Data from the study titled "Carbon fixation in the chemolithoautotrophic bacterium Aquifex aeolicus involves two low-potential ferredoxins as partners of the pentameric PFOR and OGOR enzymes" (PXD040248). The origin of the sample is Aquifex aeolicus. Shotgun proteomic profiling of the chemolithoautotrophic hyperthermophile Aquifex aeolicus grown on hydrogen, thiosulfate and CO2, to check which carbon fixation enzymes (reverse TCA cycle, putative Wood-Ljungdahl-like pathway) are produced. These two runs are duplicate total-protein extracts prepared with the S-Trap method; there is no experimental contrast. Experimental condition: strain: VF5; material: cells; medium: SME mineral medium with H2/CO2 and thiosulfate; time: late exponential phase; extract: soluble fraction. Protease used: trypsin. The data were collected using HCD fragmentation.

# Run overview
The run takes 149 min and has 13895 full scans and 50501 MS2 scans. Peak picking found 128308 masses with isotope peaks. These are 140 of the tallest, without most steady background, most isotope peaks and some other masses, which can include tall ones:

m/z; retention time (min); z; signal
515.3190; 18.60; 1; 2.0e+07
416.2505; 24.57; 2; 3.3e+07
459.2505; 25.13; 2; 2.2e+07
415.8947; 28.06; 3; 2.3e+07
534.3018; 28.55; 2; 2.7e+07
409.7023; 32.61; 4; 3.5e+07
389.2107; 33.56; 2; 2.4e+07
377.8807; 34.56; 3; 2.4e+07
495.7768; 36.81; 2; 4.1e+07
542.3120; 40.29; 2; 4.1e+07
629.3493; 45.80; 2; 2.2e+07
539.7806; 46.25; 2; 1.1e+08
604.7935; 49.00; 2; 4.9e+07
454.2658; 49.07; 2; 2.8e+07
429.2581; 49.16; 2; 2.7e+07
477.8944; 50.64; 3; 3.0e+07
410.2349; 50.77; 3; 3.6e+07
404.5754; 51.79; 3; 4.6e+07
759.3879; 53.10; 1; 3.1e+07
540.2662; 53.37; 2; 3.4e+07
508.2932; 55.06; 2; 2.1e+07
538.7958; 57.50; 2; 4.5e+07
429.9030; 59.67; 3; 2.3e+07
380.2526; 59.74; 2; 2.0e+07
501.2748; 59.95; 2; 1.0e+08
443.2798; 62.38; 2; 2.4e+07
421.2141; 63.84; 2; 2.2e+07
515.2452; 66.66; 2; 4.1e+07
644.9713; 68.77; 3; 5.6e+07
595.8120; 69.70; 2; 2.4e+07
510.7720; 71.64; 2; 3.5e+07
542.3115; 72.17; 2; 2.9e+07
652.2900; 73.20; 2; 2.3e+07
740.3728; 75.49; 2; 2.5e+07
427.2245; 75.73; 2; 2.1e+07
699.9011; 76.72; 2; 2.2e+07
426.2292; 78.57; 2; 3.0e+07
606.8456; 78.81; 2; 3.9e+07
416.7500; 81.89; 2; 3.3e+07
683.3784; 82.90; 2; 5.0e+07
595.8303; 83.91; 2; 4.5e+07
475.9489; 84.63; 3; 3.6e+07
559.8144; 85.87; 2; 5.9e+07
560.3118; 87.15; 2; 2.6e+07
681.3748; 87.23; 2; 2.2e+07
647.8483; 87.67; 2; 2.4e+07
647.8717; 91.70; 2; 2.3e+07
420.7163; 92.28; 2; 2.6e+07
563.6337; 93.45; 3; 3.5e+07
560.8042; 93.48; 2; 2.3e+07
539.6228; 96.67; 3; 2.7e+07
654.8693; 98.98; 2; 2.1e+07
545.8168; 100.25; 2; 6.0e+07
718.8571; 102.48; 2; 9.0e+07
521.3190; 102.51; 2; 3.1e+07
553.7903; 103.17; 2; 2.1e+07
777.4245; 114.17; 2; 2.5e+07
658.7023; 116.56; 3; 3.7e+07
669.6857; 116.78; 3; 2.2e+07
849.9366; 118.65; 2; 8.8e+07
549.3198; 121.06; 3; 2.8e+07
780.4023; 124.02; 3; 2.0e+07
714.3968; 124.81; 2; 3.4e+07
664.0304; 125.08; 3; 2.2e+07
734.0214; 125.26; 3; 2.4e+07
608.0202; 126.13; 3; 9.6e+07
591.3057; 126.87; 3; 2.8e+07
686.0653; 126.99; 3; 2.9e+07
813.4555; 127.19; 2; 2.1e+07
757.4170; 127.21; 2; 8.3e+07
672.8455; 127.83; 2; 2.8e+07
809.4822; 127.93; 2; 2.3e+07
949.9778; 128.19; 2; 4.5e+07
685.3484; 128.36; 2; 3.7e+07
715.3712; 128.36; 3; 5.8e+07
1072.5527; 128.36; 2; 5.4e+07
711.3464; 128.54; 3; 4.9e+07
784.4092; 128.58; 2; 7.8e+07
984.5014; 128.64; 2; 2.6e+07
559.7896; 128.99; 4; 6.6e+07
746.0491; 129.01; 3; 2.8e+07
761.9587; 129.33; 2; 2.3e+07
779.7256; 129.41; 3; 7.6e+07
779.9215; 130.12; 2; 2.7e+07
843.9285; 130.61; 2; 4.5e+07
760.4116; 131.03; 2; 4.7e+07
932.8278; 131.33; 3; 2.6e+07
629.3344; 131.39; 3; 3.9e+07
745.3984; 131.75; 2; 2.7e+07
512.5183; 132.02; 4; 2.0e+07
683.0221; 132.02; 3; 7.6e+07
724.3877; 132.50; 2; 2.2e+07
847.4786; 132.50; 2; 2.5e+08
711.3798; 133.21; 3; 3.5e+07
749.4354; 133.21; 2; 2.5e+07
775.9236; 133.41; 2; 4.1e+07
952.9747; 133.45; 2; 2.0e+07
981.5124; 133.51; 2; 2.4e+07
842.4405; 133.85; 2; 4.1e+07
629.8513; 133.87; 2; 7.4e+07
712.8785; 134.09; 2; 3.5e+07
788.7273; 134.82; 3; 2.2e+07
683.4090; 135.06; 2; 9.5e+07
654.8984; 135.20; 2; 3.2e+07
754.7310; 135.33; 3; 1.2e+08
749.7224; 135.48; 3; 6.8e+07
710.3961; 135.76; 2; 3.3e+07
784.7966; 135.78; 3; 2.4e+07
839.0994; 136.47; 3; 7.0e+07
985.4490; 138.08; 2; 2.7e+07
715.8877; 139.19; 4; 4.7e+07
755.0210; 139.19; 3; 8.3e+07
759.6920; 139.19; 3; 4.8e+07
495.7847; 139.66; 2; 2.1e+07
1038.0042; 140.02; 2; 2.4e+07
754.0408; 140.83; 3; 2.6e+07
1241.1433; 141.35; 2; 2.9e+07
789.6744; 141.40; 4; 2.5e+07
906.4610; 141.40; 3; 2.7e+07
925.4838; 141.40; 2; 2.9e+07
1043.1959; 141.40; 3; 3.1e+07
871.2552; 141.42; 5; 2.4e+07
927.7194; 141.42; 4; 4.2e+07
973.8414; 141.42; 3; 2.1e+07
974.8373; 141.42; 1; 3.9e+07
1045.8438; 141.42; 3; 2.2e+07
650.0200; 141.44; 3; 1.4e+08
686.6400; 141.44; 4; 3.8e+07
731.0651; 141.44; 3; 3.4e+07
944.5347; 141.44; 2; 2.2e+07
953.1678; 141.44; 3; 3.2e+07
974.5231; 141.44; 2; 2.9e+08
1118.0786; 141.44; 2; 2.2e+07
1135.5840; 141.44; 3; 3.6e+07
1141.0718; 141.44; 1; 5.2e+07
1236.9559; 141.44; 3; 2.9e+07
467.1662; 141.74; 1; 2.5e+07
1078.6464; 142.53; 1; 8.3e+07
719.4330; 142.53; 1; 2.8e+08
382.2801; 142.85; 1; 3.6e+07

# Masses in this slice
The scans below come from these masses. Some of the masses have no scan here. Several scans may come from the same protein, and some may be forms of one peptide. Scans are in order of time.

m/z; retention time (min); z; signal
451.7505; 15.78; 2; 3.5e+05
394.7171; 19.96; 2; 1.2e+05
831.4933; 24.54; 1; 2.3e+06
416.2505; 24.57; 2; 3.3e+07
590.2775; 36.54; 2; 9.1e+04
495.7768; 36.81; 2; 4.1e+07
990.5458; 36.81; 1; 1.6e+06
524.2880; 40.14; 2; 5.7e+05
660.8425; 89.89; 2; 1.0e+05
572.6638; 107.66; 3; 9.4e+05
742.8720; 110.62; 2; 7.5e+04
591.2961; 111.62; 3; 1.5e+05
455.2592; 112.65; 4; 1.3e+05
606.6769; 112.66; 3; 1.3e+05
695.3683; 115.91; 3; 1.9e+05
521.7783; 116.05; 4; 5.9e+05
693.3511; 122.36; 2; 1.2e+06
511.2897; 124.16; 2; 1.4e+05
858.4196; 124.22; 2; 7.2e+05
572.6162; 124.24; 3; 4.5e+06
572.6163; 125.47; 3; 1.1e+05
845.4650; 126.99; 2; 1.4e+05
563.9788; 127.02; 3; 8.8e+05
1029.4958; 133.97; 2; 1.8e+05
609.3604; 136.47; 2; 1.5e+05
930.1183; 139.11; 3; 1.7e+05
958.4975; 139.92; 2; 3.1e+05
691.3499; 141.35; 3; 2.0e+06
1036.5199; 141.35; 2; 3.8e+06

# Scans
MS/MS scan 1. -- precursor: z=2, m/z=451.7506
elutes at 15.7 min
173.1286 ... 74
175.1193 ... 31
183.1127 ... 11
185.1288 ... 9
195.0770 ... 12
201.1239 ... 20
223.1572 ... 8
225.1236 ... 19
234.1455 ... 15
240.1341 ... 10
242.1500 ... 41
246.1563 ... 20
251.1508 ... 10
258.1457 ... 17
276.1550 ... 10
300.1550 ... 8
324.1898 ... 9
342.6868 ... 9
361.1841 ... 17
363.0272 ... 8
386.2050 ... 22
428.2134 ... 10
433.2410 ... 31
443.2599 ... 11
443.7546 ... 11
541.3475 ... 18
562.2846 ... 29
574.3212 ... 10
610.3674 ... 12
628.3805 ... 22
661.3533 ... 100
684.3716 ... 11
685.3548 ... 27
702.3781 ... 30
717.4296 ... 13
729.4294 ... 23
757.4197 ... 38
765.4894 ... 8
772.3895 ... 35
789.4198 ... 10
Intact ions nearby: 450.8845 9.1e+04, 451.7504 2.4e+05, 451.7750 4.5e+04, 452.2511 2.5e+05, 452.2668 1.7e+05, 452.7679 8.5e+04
Ion assignments:
y2 +SK 234.15
y4 +AQ 433.24
y5 +E 562.28
y6 +V 661.35
y7 +Q 789.42
b2 +LQ 242.15
y7-NH3 772.39
y7-H2O^2+ 386.21
b2-NH3 225.12
b3-NH3 324.19
int VEA 300.16
int QVEA 428.21
Best match: LQVEAQSK
Match confidence: secure, 99%
Other possibilities: none found

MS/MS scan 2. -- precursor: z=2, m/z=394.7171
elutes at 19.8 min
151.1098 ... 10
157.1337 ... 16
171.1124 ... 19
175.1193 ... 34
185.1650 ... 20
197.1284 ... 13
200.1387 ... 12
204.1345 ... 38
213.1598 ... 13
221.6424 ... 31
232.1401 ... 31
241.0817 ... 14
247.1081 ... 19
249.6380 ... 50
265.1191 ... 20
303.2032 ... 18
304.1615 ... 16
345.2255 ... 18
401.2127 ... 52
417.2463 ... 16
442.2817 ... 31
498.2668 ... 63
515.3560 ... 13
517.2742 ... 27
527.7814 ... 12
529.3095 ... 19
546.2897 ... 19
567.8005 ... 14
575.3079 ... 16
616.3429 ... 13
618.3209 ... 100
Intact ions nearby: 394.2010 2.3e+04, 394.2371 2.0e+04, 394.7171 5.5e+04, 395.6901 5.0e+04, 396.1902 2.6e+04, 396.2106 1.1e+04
Ion assignments:
y1 +R 175.12
y2 +E 304.16
y4 +NV 517.27
y5 +T 618.32
b2 +GI 171.11
Best match: GITNVER
Match confidence: favoured, 70%
Other possibilities: something else (outside chance, 30%)

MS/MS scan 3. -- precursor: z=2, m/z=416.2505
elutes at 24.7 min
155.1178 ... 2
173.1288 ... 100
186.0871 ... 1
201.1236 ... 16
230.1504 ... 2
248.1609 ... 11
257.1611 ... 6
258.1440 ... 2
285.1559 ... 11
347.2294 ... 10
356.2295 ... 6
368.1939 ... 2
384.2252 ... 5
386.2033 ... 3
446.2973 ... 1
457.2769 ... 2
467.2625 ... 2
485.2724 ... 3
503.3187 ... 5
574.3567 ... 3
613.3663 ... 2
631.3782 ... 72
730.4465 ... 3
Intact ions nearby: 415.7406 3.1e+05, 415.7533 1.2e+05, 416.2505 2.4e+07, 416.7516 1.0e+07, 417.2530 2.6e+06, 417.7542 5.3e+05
Ion assignments:
y2 +TK 248.16
y3 +V 347.23
y4 +V 446.30
y5 +G 503.32
y6 +A 574.36
y7 +G 631.38
y8 +V 730.45
b2 +TV 201.12
b3 +G 258.14
b5 +AG 386.20
b6 +V 485.27
y7-H2O 613.37
b5-H2O 368.19
b6-H2O 467.26
a2 173.13
a3 230.15
a6 457.28
int GAG 186.09
int VGAG 285.16
Best match: TVGAGVVTK
Match confidence: secure, 99%
Other possibilities: none found

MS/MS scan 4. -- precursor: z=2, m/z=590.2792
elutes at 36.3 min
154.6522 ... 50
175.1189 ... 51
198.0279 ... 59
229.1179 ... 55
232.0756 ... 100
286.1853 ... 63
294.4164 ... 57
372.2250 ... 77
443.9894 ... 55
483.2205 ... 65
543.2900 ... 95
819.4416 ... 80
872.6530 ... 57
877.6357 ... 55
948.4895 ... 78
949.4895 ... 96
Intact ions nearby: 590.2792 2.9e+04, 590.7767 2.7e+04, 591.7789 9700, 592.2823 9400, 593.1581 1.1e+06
Ion assignments:
y3 +PQK 372.23
y5 +GN 543.29
y7 +YI 819.44
y8 +E 948.49
b2 +AC[Carbamidomethyl] 232.08
Best match: AC[Carbamidomethyl]EYIGNPQK
Match confidence: probable, 90%
Other possibilities: none found

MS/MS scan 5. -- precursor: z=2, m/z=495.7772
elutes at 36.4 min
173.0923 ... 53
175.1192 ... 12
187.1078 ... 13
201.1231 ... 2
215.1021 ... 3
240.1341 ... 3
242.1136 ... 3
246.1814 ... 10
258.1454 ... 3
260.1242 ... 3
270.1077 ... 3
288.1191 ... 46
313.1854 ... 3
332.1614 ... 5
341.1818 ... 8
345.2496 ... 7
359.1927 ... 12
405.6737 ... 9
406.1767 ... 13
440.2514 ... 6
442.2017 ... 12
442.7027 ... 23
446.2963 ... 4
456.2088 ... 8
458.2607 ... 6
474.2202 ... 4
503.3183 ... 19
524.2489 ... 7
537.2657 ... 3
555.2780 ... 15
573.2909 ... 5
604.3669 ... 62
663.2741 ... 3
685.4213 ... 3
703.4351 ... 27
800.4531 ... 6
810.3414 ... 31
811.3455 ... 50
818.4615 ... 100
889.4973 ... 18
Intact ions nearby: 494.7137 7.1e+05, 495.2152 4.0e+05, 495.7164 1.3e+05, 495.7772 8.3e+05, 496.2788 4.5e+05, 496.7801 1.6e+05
Ion assignments:
y2 +VK 246.18
y3 +V 345.25
y4 +T 446.30
y5 +G 503.32
y6 +T 604.37
y7 +V 703.44
y8 +D 818.46
y9 +A 889.50
b2 +TA 173.09
b3 +D 288.12
y7-H2O 685.42
y8-H2O 800.45
b3-H2O 270.11
a3 260.12
int DV-CO 187.11
int VT 201.12
int DV 215.10
int VTG-H2O 240.13
int VTG 258.15
int VTGT 359.19
Best match: TADVTGTVVK
Match confidence: secure, 99%
Other possibilities: none found

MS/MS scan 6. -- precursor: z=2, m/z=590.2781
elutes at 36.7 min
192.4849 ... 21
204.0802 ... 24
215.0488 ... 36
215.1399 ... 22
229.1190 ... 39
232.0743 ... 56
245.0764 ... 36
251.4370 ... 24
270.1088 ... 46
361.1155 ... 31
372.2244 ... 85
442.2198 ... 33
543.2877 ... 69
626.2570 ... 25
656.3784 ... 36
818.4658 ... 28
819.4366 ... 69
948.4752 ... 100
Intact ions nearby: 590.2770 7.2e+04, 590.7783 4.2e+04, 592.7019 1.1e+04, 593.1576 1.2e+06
The same precursor as scan 4 and at about the same time. Shared peaks include that scan's b2, y3, y5, y7 and y8.
Ion assignments:
y3 +PQK 372.22
y5 +GN 543.29
y6 +I 656.38
y7 +Y 819.44
y8 +E 948.48
b2 +AC[Carbamidomethyl] 232.07
b3 +E 361.12
a2 204.08
Best match: AC[Carbamidomethyl]EYIGNPQK
Match confidence: secure, 99%
Other possibilities: none found

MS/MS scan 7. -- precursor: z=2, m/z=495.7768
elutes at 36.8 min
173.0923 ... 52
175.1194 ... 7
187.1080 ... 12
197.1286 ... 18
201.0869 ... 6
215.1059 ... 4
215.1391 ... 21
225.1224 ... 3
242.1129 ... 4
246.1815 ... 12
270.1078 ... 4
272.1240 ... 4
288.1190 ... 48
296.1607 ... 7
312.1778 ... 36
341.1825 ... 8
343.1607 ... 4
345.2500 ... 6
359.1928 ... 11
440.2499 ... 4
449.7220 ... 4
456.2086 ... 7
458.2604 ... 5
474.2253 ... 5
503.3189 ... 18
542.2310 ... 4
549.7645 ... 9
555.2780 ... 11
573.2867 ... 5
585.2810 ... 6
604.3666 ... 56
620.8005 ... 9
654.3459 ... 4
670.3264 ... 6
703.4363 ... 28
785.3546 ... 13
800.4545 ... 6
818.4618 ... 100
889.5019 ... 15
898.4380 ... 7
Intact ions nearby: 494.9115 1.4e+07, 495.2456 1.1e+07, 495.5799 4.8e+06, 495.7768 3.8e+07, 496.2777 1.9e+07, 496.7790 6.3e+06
The same precursor as scan 5 and at about the same time. Recurring here: scan 5's b3, y2, y3, y5, y6, y7, y8 and y9.
Ion assignments:
y2 +VK 246.18
y3 +V 345.25
y5 +GT 503.32
y6 +T 604.37
y7 +V 703.44
y8 +D 818.46
y9 +A 889.50
b2 +TA 173.09
b3 +D 288.12
y8-H2O 800.45
b3-H2O 270.11
int VTGT 359.19
Best match: TADVTGTVVK
Match confidence: secure, 99%
Other possibilities: none found

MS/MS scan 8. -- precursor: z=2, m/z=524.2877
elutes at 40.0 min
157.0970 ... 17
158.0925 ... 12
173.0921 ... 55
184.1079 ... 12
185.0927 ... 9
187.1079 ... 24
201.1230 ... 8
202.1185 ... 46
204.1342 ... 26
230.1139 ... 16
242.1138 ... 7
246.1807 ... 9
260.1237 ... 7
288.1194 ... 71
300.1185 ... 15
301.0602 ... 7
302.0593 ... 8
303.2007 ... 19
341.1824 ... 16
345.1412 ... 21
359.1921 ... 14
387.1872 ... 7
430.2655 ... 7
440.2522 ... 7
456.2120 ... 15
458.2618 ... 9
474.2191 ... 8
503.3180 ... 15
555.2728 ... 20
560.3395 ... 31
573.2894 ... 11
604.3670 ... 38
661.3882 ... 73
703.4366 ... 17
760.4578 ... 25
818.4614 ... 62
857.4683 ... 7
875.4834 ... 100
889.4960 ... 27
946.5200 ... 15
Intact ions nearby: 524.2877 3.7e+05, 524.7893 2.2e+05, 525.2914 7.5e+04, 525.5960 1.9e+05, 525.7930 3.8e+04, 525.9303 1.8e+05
Ion assignments: nothing assigned
Best match: unassigned

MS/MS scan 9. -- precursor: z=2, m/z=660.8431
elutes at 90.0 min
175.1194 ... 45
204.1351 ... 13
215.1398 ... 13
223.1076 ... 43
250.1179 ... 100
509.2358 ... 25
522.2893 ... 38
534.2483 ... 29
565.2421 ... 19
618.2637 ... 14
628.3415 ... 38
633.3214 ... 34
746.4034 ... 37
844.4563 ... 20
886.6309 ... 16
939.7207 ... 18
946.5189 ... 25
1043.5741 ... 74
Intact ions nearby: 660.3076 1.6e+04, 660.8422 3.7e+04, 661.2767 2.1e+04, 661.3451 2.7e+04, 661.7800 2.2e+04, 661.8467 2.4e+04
Ion assignments:
y2 +GK 204.14
y6 534.25
y7 +V 633.32
y8 +L 746.40
y10 +SI 946.52
y11 +P 1043.57
y11^2+ 522.29
b8 844.46
a2 250.12
Best match: NYPSILVGGTN[Deamidated]GK
Match confidence: probable, 95%
Other possibilities: none found

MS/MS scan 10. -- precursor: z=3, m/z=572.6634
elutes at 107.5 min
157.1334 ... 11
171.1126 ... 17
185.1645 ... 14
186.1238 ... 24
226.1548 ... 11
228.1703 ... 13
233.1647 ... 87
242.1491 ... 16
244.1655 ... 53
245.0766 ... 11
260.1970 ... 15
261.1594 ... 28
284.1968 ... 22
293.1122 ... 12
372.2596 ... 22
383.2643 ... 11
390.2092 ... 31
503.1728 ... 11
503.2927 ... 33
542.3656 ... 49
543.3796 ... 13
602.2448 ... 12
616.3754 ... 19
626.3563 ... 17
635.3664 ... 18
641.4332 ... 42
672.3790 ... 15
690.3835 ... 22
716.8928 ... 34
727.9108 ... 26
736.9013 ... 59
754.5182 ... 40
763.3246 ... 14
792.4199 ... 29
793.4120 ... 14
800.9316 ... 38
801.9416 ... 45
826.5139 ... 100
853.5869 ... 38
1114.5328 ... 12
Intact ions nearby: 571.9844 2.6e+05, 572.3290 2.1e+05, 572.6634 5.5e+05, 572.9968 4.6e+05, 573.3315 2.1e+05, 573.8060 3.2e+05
Ion assignments:
y4 390.21
y5 +L 503.29
y6 +I 616.38
y8 +PL 826.51
y12^2+ 635.37
y13^2+ +Y 716.89
y15^2+ +GL 801.94
b2 +LG 171.11
b3 +L 284.20
y12-H2O^2+ 626.36
Best match: LGLYEEGKPLILGSAR
Match confidence: secure, 98%
Other possibilities: none found
Probable second peptide in the scan: FLADNSDVVLVAVKPK (3+, m/z 572.33): y2 244.17, b2 261.16, y3 372.26, y5 542.37, y6 641.43, y7 754.52, b7 763.32, y8 853.59

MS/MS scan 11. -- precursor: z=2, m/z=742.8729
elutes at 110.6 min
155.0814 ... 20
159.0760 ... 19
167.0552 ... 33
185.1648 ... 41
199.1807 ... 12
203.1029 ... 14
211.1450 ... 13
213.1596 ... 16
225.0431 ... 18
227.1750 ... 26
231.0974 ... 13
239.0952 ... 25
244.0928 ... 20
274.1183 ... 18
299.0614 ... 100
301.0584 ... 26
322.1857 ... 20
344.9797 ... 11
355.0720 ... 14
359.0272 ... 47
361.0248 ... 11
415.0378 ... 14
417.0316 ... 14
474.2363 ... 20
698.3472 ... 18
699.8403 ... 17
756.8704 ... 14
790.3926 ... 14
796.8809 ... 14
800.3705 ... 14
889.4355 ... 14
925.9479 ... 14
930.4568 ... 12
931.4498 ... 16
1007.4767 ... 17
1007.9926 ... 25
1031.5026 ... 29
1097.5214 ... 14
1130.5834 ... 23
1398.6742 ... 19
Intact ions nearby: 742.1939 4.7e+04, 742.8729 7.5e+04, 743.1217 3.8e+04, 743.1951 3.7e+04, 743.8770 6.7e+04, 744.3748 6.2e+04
Ion assignments: nothing assigned
Best match: no reliable match

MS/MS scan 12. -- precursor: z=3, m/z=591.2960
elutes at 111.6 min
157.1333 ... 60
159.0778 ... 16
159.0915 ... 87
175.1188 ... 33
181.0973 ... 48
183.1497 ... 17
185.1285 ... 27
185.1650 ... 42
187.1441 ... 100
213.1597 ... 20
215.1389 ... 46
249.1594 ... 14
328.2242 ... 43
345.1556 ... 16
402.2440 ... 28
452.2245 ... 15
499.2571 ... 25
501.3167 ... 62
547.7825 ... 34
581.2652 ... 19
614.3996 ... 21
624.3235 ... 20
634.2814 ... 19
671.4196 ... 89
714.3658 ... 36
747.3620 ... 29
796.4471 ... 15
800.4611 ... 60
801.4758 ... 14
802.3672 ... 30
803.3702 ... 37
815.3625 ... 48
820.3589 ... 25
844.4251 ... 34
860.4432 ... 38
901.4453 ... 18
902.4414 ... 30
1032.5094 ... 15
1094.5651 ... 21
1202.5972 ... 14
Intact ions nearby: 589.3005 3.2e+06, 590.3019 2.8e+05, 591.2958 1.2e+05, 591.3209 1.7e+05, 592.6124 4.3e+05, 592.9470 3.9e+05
Ion assignments:
y1 +R 175.12
y5 634.28
y6 +I 747.36
y7 +L 860.44
y8^2+ +H 499.26
y9 +P 1094.57
y9^2+ 547.78
y12^2+ +FVS 714.37
b2 +TG 159.08
b3 +W 345.16
immonium W 159.09
Best match: TGWFVSPHLISENER
Match confidence: secure, 99%
Other possibilities: none found

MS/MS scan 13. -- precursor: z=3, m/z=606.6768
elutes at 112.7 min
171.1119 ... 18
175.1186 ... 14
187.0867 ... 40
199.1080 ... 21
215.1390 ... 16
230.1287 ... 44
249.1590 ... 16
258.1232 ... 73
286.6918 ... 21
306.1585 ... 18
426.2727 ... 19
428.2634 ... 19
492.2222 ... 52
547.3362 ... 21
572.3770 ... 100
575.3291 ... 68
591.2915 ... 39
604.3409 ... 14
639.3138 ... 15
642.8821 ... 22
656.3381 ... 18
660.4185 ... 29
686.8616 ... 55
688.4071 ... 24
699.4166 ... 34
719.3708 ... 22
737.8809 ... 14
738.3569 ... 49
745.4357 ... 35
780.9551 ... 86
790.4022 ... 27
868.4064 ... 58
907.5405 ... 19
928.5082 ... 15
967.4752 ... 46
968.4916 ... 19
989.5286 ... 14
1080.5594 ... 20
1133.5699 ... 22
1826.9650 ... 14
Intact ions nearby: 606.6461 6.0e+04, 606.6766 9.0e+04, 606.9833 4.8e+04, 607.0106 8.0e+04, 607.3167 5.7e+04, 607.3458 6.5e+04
Ion assignments:
y5 572.38
y5^2+ 286.69
y12^2+ 642.88
y13^2+ +I 699.42
y14^2+ +Y 780.96
b2 +AW 258.12
b10 1133.57
a2 230.13
int PSLK 426.27
Best match: AWYIEGGKDLIPSLKK
Match confidence: probable, 90%
Other possibilities: none found

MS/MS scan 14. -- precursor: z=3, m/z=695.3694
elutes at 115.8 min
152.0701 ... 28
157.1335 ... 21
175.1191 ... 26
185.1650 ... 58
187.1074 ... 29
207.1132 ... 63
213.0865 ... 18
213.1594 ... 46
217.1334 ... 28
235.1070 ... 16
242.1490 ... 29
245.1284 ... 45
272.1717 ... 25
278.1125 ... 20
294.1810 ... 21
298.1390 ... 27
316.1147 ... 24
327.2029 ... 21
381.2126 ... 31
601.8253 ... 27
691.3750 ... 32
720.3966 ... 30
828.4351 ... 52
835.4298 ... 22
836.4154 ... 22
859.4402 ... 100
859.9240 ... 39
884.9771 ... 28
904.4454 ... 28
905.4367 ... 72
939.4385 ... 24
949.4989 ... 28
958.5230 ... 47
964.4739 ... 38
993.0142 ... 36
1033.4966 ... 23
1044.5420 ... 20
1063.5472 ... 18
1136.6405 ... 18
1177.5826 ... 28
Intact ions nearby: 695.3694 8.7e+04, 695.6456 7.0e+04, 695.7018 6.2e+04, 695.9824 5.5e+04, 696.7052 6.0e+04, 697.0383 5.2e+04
Ion assignments:
y10 1136.64
y13^2+ +FGV 720.40
y15^2+ +SE 828.44
y16^2+ +L 884.98
y17^2+ +E 949.50
y18^2+ +S 993.01
b2 +VS 187.11
b3-H2O 298.14
b17-NH3^2+ 904.45
Best match: VSELSEFGVSFGKDVDKIK
Match confidence: probable, 90%
Other possibilities: none found

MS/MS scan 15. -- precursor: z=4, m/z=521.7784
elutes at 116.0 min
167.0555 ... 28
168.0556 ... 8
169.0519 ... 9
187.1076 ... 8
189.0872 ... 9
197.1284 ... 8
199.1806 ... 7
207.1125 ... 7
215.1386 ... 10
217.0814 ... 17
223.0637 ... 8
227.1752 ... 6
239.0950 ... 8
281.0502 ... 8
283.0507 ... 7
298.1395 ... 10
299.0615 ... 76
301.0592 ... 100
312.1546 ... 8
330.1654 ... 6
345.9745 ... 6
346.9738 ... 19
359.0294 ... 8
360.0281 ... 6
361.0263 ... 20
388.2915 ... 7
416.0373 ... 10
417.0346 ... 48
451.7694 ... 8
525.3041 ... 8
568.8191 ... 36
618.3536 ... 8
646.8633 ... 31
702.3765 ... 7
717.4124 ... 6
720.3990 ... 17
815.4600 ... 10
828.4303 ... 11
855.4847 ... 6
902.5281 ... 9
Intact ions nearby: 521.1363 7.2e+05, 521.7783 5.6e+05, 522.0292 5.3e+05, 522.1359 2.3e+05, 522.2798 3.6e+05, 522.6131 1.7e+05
The same neutral mass as scan 14, at another charge and at about the same time. Recurring here: that scan's b2, y13^2+ and y15^2+.
Ion assignments:
y3 +KIK 388.29
y6 +DVD 717.41
y8 +GK 902.53
y8^2+ 451.77
y9^2+ +F 525.30
y10^2+ +S 568.82
y11^2+ +V 618.35
y12^2+ +G 646.86
y13^2+ +F 720.40
y15^2+ +SE 828.43
b2 +VS 187.11
b3-H2O 298.14
int SEL-H2O 312.15
int SEL 330.17
Best match: VSELSEFGVSFGKDVDKIK
Match confidence: secure, 99%
Other possibilities: none found

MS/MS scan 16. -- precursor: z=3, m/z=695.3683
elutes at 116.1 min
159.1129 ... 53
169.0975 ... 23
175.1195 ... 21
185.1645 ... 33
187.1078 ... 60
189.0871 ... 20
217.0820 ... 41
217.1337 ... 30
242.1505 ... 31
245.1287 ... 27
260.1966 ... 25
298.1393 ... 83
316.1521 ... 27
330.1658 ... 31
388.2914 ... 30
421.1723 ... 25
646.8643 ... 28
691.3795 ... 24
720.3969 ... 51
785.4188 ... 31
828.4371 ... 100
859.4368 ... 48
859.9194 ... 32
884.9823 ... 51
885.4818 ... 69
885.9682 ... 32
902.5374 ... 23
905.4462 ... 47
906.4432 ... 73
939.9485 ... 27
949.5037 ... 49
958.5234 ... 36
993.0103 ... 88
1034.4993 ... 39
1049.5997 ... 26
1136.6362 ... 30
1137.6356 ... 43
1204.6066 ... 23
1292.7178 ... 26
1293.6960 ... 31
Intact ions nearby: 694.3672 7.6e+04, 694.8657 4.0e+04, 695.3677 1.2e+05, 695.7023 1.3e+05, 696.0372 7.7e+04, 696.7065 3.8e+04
The same neutral mass as scan 15, at another charge and at about the same time. Recurring here: that scan's b2, y3, y8, y12^2+, y13^2+ and y15^2+.
Ion assignments:
y2 +IK 260.20
y3 +K 388.29
y8 902.54
y9 +F 1049.60
y10 +S 1136.64
y12 +GV 1292.72
y12^2+ 646.86
y13^2+ +F 720.40
y15^2+ +SE 828.44
y16^2+ +L 884.98
y17^2+ +E 949.50
y18^2+ +S 993.01
b2 +VS 187.11
b3 +E 316.15
b2-H2O 169.10
b3-H2O 298.14
a2 159.11
int SE-CO 189.09
int SE 217.08
int SEL 330.17
int SEFG 421.17
y16^2+ isotope 885.48
Best match: VSELSEFGVSFGKDVDKIK
Match confidence: secure, 99%
Other possibilities: none found

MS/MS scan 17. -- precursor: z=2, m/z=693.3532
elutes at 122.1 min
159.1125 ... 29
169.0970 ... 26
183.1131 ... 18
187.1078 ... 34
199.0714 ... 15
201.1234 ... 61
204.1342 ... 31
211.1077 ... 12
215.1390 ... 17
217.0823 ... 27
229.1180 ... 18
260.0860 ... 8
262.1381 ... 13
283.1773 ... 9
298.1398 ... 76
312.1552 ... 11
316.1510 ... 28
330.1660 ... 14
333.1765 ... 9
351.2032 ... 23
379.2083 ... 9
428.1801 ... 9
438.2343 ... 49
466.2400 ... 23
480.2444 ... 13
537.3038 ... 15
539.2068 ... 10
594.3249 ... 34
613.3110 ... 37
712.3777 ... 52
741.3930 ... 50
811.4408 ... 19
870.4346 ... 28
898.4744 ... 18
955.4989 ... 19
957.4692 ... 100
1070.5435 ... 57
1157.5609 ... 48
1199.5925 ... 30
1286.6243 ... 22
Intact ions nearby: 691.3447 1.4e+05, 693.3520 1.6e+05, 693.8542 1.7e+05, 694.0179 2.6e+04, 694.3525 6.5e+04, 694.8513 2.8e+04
Against scan 16, this peptide measures about 698.39 Da lighter. The peaks in common include scan 16's b2 and b3. Shifted by that mass: scan 16's y9 to 351.20 (y3 here), y10 to 438.23 (y4 here), y12 to 594.32 (y6 here).
Ion assignments:
y2 +GK 204.13
y3 +F 351.20
y4 +S 438.23
y5 +V 537.30
y6 +G 594.32
y7 +F 741.39
y8 +E 870.43
y9 +S 957.47
y10 +L 1070.54
y11 +E 1199.59
y12 +S 1286.62
b2 +VS 187.11
b3 +E 316.15
b2-H2O 169.10
b3-H2O 298.14
a2 159.11
int LS-H2O 183.11
int SE-H2O 199.07
int LS 201.12
int SE 217.08
int SEL-H2O 312.16
int SEL 330.17
Best match: VSELSEFGVSFGK
Match confidence: secure, 99%
Other possibilities: none found

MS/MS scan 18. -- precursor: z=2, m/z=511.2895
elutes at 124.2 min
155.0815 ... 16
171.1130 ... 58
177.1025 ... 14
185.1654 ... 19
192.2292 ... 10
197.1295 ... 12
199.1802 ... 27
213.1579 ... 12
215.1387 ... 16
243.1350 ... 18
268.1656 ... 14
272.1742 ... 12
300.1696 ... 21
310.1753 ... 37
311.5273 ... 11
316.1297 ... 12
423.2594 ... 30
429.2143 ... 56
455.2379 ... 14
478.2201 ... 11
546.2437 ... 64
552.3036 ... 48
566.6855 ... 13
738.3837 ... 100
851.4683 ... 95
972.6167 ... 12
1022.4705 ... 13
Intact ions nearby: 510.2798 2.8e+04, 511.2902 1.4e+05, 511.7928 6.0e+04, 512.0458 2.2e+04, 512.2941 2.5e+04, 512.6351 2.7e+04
Ion assignments:
y2 +YK 310.18
y3 +L 423.26
y4 +E 552.30
y5 +W 738.38
y6 +L 851.47
b2 +GI 171.11
int EL-CO 215.14
int EL 243.14
int LW-CO 272.17
int LW 300.17
int WE 316.13
int LWE 429.21
Best match: GILWELYK
Match confidence: secure, 99%
Other possibilities: none found

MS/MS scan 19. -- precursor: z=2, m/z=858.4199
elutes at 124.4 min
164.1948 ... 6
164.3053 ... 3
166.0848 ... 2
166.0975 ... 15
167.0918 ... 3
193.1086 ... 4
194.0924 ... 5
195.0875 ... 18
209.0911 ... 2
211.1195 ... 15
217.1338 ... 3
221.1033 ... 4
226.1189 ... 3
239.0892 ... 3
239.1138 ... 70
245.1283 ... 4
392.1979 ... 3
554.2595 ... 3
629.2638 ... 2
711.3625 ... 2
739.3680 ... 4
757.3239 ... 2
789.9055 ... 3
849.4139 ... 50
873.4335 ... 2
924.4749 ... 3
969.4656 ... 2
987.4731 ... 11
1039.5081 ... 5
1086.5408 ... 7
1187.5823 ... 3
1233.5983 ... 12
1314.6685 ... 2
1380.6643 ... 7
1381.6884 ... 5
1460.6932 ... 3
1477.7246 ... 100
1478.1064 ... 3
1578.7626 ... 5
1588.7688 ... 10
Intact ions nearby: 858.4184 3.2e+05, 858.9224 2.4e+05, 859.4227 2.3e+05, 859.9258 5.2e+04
Ion assignments:
y4 554.26
y6 +YR 873.43
y7 +N 987.47
y8 +V 1086.54
y9 +F 1233.60
y10 +F 1380.66
y11 +P 1477.72
y11^2+ 739.37
y12 +T 1578.76
y12^2+ 789.91
b2 +HT 239.11
y11-NH3 1460.69
b2-H2O 221.10
b6-H2O 711.36
a2 211.12
precursor-H2O^2+ 849.41
int PF-CO 217.13
int PQ 226.12
int PF 245.13
int PFF 392.20
Best match: HTPFFVNYRPQFY
Match confidence: secure, 99%
Other possibilities: none found

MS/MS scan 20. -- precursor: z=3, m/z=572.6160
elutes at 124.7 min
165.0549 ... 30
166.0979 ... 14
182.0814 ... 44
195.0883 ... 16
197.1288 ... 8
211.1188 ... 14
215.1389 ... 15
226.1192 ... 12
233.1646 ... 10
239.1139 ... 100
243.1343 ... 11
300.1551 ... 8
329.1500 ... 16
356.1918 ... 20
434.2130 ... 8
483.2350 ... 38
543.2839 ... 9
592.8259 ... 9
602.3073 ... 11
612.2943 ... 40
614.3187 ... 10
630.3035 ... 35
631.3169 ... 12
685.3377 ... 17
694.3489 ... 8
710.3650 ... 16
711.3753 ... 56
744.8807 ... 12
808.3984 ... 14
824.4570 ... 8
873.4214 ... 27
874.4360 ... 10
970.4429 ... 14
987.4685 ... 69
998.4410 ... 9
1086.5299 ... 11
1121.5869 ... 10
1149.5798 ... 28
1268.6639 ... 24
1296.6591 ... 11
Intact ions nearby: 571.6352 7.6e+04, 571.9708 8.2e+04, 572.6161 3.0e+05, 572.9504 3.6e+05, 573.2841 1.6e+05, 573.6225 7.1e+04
The same neutral mass as scan 19, at another charge and at about the same time. Shared peaks include scan 19's b2, y6, y7 and y8.
Ion assignments:
y1 +Y 182.08
y2 +F 329.15
y5 +RPQ 710.37
y6 +Y 873.42
y7 +N 987.47
y8 +V 1086.53
b2 +HT 239.11
b4 +PF 483.24
b5 +F 630.30
b11^2+ 694.35
y7-NH3 970.44
b5-H2O 612.29
b11-H2O^2+ 685.34
a2 211.12
a5 602.31
int PQ 226.12
int NYR 434.21
Best match: HTPFFVNYRPQFY
Match confidence: secure, 99%
Other possibilities: none found

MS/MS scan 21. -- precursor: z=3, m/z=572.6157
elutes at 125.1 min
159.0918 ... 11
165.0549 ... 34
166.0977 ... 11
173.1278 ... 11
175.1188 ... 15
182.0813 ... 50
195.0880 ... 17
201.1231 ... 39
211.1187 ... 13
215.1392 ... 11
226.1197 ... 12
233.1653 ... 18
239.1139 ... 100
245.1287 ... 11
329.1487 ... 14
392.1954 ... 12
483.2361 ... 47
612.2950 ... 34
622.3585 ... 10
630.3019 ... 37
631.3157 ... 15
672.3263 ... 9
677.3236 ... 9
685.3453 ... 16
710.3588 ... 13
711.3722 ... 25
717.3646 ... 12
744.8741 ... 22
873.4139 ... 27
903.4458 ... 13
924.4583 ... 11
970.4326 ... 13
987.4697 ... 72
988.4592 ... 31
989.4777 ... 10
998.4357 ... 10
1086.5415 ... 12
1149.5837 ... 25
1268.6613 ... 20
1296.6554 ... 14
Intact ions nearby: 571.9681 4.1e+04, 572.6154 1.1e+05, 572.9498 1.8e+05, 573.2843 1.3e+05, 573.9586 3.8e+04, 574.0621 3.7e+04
The same neutral mass as scan 19, at another charge. Shared peaks include scan 19's b2, y6, y7 and y8.
Ion assignments:
y1 +Y 182.08
y2 +F 329.15
y5 +RPQ 710.36
y6 +Y 873.41
y7 +N 987.47
y8 +V 1086.54
b2 +HT 239.11
b4 +PF 483.24
b5 +F 630.30
y7-NH3 970.43
b5-H2O 612.30
b6-H2O 711.37
b8-H2O 988.46
b11-H2O^2+ 685.35
a2 211.12
int PQ 226.12
int PF 245.13
int PFF 392.20
Best match: HTPFFVNYRPQFY
Match confidence: secure, 99%
Other possibilities: none found

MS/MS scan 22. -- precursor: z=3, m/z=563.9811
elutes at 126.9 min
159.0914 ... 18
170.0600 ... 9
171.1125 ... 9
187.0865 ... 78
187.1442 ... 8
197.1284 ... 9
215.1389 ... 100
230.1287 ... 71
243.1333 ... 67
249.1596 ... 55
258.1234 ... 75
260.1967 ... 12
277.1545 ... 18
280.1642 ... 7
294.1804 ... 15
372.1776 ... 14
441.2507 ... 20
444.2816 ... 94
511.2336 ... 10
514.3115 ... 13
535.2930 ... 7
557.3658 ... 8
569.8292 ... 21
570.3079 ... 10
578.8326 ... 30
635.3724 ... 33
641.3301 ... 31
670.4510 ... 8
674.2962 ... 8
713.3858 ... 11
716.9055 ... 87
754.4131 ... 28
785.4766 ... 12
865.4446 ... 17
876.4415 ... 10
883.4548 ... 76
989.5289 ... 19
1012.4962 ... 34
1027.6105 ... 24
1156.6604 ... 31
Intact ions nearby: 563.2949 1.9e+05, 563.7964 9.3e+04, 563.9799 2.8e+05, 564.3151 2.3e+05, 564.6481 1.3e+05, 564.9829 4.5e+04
Relative to scan 13, this peptide measures about 128.09 Da lighter. The peaks in common include scan 13's b2. Moved by the same mass, divided by the ion's charge: scan 13's y5 to 444.28 (y4 here), y12^2+ to 578.83 (y11^2+ here), y13^2+ to 635.37 (y12^2+ here), y14^2+ to 716.91 (y13^2+ here).
Ion assignments:
y2 +LK 260.20
y4 +PS 444.28
y5 +I 557.37
y6 +L 670.45
y7 +D 785.48
y10 +GGK 1027.61
y10^2+ 514.31
y11 +E 1156.66
y11^2+ 578.83
y12^2+ +I 635.37
y13^2+ +Y 716.91
b2 +AW 258.12
y11-H2O^2+ 569.83
a2 230.13
int IE-CO 215.14
int IE 243.13
int YI-CO 249.16
int YI 277.15
immonium W 159.09
Best match: AWYIEGGKDLIPSLK
Match confidence: secure, 99%
Other possibilities: none found

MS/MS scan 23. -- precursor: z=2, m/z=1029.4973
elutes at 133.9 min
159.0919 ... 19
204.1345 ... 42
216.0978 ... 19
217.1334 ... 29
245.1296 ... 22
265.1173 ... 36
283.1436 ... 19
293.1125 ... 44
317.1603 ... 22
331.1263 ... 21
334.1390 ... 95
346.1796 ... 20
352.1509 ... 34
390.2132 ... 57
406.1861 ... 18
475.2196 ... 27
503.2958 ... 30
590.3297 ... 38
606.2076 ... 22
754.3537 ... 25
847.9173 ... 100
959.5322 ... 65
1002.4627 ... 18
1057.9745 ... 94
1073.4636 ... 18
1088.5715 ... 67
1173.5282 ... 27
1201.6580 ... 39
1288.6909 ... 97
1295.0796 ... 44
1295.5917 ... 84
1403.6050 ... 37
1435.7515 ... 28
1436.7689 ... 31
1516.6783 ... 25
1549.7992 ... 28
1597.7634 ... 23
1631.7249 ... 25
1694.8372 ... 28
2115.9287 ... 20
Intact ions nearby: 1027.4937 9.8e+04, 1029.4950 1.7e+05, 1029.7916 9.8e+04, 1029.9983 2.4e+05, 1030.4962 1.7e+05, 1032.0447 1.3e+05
Ion assignments:
y2 +GK 204.13
y3 +W 390.21
y4 +L 503.30
y5 +S 590.33
y9 959.53
y10 +E 1088.57
y11 +L 1201.66
y12 +S 1288.69
y13 +F 1435.75
y14 +N 1549.80
b2 +YE 293.11
b5-NH3 606.21
a2 265.12
a3 352.15
int SEN 331.13
immonium W 159.09
Best match: YESENFSLEGAQLSLWGK
Match confidence: secure, 99%
Other possibilities: none found

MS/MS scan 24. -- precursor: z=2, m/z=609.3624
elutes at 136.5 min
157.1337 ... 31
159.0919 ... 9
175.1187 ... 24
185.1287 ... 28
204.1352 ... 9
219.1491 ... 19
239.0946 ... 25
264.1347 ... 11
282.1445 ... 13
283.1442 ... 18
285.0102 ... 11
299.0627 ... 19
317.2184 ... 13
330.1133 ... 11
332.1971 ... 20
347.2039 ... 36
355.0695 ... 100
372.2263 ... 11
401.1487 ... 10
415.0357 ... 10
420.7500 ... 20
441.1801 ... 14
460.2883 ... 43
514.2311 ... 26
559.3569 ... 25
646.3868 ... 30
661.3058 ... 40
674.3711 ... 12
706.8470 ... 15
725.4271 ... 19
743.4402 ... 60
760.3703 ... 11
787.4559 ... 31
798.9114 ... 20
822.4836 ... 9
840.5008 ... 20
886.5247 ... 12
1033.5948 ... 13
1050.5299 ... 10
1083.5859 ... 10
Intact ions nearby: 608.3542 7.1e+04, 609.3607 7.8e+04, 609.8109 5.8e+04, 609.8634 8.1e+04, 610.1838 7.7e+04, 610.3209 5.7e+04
Ion assignments:
y2 +GK 204.14
y3 +L 317.22
y6 +EEV 674.37
y7 +L 787.46
y8 +V 886.52
y9 +F 1033.59
b2 +AL 185.13
b3 +F 332.20
a2 157.13
Best match: ALFVLEEVLGK
Match confidence: secure, 99%
Other possibilities: none found

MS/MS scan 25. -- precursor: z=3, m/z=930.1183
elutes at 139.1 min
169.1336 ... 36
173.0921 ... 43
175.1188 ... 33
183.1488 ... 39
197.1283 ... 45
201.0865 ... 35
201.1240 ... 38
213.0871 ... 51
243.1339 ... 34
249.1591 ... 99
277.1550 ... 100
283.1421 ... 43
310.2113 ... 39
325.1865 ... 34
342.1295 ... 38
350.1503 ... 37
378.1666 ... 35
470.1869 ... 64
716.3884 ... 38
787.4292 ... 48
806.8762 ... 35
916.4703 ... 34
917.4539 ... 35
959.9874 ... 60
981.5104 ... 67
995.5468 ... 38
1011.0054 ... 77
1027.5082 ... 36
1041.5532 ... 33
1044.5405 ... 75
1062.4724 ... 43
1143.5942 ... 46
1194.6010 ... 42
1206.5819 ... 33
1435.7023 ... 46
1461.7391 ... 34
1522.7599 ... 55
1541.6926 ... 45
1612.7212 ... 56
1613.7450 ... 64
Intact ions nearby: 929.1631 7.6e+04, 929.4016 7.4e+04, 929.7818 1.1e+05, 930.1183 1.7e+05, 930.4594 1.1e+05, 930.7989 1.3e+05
Ion assignments:
y6 716.39
y7 +A 787.43
y8 +E 916.47
y9 +Q 1044.54
y10 +V 1143.59
b9 1062.47
y9-NH3 1027.51
Best match: ALYM[Oxidation]AYFGELPDEQVQEALNNDLK picked at isotope +1
Match confidence: probable, 85%
Other possibilities: something else (outside chance, 15%)

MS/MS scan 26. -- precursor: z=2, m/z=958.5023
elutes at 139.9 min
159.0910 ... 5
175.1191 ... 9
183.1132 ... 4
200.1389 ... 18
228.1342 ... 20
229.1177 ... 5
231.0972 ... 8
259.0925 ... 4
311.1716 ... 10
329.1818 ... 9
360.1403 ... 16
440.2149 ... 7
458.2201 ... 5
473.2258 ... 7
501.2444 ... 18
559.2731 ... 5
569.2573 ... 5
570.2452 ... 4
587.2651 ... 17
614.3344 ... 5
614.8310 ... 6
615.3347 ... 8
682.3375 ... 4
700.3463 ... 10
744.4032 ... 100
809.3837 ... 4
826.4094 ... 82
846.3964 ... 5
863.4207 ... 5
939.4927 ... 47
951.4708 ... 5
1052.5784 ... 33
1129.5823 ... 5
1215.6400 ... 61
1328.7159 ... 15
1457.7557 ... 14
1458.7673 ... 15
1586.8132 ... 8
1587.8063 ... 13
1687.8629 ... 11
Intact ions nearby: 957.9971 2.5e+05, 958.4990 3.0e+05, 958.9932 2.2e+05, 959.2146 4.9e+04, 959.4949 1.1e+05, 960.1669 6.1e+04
Ion assignments:
y1 +R 175.12
y3 +YY 501.24
y6 +PID 826.41
y7 +L 939.49
y8 +L 1052.58
y9 +Y 1215.64
y10 +I 1328.72
y11 +E 1457.76
y12 +E 1586.81
y13 +T 1687.86
b2 +NL 228.13
b3 +T 329.18
b4 +E 458.22
b5 +E 587.27
b6 +I 700.35
b7 +Y 863.42
y6-NH3 809.38
b3-H2O 311.17
b4-H2O 440.21
b5-H2O 569.26
b5-NH3 570.25
b6-H2O 682.34
b7-NH3 846.40
a2 200.14
a5 559.27
int ID 229.12
int TE 231.10
int EE 259.09
int TEE 360.14
int LTEE 473.23
y11 isotope 1458.77
y12 isotope 1587.81
Best match: NLTEEIYLLPIDYYR picked at isotope +1
Match confidence: secure, 99%
Other possibilities: none found

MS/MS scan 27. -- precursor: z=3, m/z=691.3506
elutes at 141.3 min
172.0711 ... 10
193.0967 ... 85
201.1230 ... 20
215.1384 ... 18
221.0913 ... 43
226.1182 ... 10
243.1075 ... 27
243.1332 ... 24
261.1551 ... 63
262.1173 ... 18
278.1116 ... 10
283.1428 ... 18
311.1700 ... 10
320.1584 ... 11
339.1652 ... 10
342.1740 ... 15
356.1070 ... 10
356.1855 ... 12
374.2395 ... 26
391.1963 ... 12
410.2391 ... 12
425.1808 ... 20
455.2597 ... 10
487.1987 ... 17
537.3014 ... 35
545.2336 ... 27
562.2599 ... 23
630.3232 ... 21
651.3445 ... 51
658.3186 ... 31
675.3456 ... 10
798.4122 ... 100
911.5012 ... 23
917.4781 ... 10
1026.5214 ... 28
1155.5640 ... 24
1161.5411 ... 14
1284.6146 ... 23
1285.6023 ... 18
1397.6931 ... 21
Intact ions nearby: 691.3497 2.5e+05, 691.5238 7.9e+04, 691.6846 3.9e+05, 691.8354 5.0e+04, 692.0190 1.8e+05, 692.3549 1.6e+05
Ion assignments:
y2 +NK 261.16
y3 +L 374.24
y4 +Y 537.30
y5 +N 651.34
y6 +F 798.41
y7 +I 911.50
y8 +D 1026.52
y9 +E 1155.56
y10 +E 1284.61
y11 +L 1397.69
b2 +GY 221.09
b3 +V 320.16
b6 +GNA 562.26
b7 +I 675.35
b9 +LE 917.48
b11 +ED 1161.54
y6-NH3^2+ 391.20
b6-NH3 545.23
b7-NH3 658.32
a2 193.10
int GN 172.07
int LE-CO 215.14
int GNA 243.11
int LE 243.13
int FN 262.12
int NY 278.11
int VGNA 342.17
int FNY 425.18
int LEED 487.20
Best match: GYVGNAILEEDIFNYLNK
Match confidence: secure, 99%
Other possibilities: none found

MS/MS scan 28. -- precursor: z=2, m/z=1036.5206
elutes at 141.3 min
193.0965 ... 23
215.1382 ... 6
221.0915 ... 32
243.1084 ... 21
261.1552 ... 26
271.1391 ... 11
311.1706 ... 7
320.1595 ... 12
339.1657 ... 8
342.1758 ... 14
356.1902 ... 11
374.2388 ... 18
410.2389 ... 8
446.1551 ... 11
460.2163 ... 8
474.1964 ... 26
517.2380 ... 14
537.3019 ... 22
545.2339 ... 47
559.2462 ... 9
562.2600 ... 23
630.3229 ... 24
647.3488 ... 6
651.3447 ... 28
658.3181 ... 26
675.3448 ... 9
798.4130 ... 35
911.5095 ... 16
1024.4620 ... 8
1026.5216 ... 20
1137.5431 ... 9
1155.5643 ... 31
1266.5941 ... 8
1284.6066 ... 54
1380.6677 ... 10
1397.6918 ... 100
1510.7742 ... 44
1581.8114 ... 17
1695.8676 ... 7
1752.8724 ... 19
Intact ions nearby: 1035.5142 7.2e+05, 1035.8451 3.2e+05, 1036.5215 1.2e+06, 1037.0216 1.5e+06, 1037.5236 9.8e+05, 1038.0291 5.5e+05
Same neutral mass as scan 27, at another charge and at about the same time. The peaks in common include scan 27's y3, y4, y5, y6, y8, y9, y10 and y11.
Ion assignments:
y2 +NK 261.16
y3 +L 374.24
y4 +Y 537.30
y5 +N 651.34
y6 +F 798.41
y8 +DI 1026.52
y9 +E 1155.56
y10 +E 1284.61
y11 +L 1397.69
y12 +I 1510.77
y13 +A 1581.81
y14 +N 1695.87
y15 +G 1752.87
b2 +GY 221.09
b3 +V 320.16
b6 +GNA 562.26
b7 +I 675.34
y10-H2O 1266.59
y11-NH3 1380.67
b5-NH3 474.20
b6-NH3 545.23
b7-NH3 658.32
a2 193.10
a7 647.35
int GNA 243.11
int VGN 271.14
int VGNA 342.18
int GNAI 356.19
Best match: GYVGNAILEEDIFNYLNK
Match confidence: secure, 99%
Other possibilities: none found

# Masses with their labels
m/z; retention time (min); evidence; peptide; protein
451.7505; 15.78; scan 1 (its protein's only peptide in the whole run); LQVEAQSK; aq_157 (rests on one peptide)
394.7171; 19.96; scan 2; GITNVER (uncertain); folC, if the peptide is right
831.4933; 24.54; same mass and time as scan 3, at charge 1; TVGAGVVTK; tufA
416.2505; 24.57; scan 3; TVGAGVVTK; tufA
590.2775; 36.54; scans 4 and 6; AC[Carbamidomethyl]EYIGNPQK; folC
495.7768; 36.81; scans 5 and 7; TADVTGTVVK; tufA
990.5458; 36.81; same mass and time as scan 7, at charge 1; TADVTGTVVK; tufA
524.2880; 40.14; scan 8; no label; -
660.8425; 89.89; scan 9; NYPSILVGGTN[Deamidated]GK; folC
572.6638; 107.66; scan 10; LGLYEEGKPLILGSAR; folC
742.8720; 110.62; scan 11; no label; -
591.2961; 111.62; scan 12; TGWFVSPHLISENER; folC
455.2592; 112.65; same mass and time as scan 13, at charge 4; AWYIEGGKDLIPSLKK; aq_1850
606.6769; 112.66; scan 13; AWYIEGGKDLIPSLKK; aq_1850
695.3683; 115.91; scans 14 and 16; VSELSEFGVSFGKDVDKIK; aq_1850
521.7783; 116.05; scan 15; VSELSEFGVSFGKDVDKIK; aq_1850
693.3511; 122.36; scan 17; VSELSEFGVSFGK; aq_1850
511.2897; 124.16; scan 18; GILWELYK; folC
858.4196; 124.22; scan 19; HTPFFVNYRPQFY; tufA
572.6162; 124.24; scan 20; HTPFFVNYRPQFY; tufA
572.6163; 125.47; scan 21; HTPFFVNYRPQFY; tufA
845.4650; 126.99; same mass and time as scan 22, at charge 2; AWYIEGGKDLIPSLK; aq_1850
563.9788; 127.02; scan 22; AWYIEGGKDLIPSLK; aq_1850
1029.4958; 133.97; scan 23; YESENFSLEGAQLSLWGK; folC
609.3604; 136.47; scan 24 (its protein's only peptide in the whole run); ALFVLEEVLGK; OmpA-like domain-containing protein (O66568) (rests on one peptide)
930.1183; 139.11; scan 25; ALYM[Oxidation]AYFGELPDEQVQEALNNDLK picked at isotope +1; aq_1850
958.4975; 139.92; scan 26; NLTEEIYLLPIDYYR picked at isotope +1; folC
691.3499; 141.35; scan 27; GYVGNAILEEDIFNYLNK; aq_1850
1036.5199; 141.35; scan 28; GYVGNAILEEDIFNYLNK; aq_1850

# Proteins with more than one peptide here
- Scans 3, 5, 7, 19, 20 and 21: 3 peptides of Elongation factor Tu (tufA, O66429). These scans cover residues 330-342, 345-354 and 394-402 of its 405 residues.
- Scans 4, 6, 9, 10, 12, 18, 23 and 26: 7 peptides of tetrahydrofolate synthase (folC, O67833). These scans cover residues 2-9, 25-47, 65-79, 176-191, 229-246 and 338-352 of its 410 residues. Scan 2 may belong here too.
- Scans 13, 14, 15, 16, 17, 22, 25, 27 and 28: 6 peptides of Uncharacterized protein aq_1850 (aq_1850, O67702). These scans cover residues 82-97, 102-125, 146-163 and 182-200 of its 210 residues.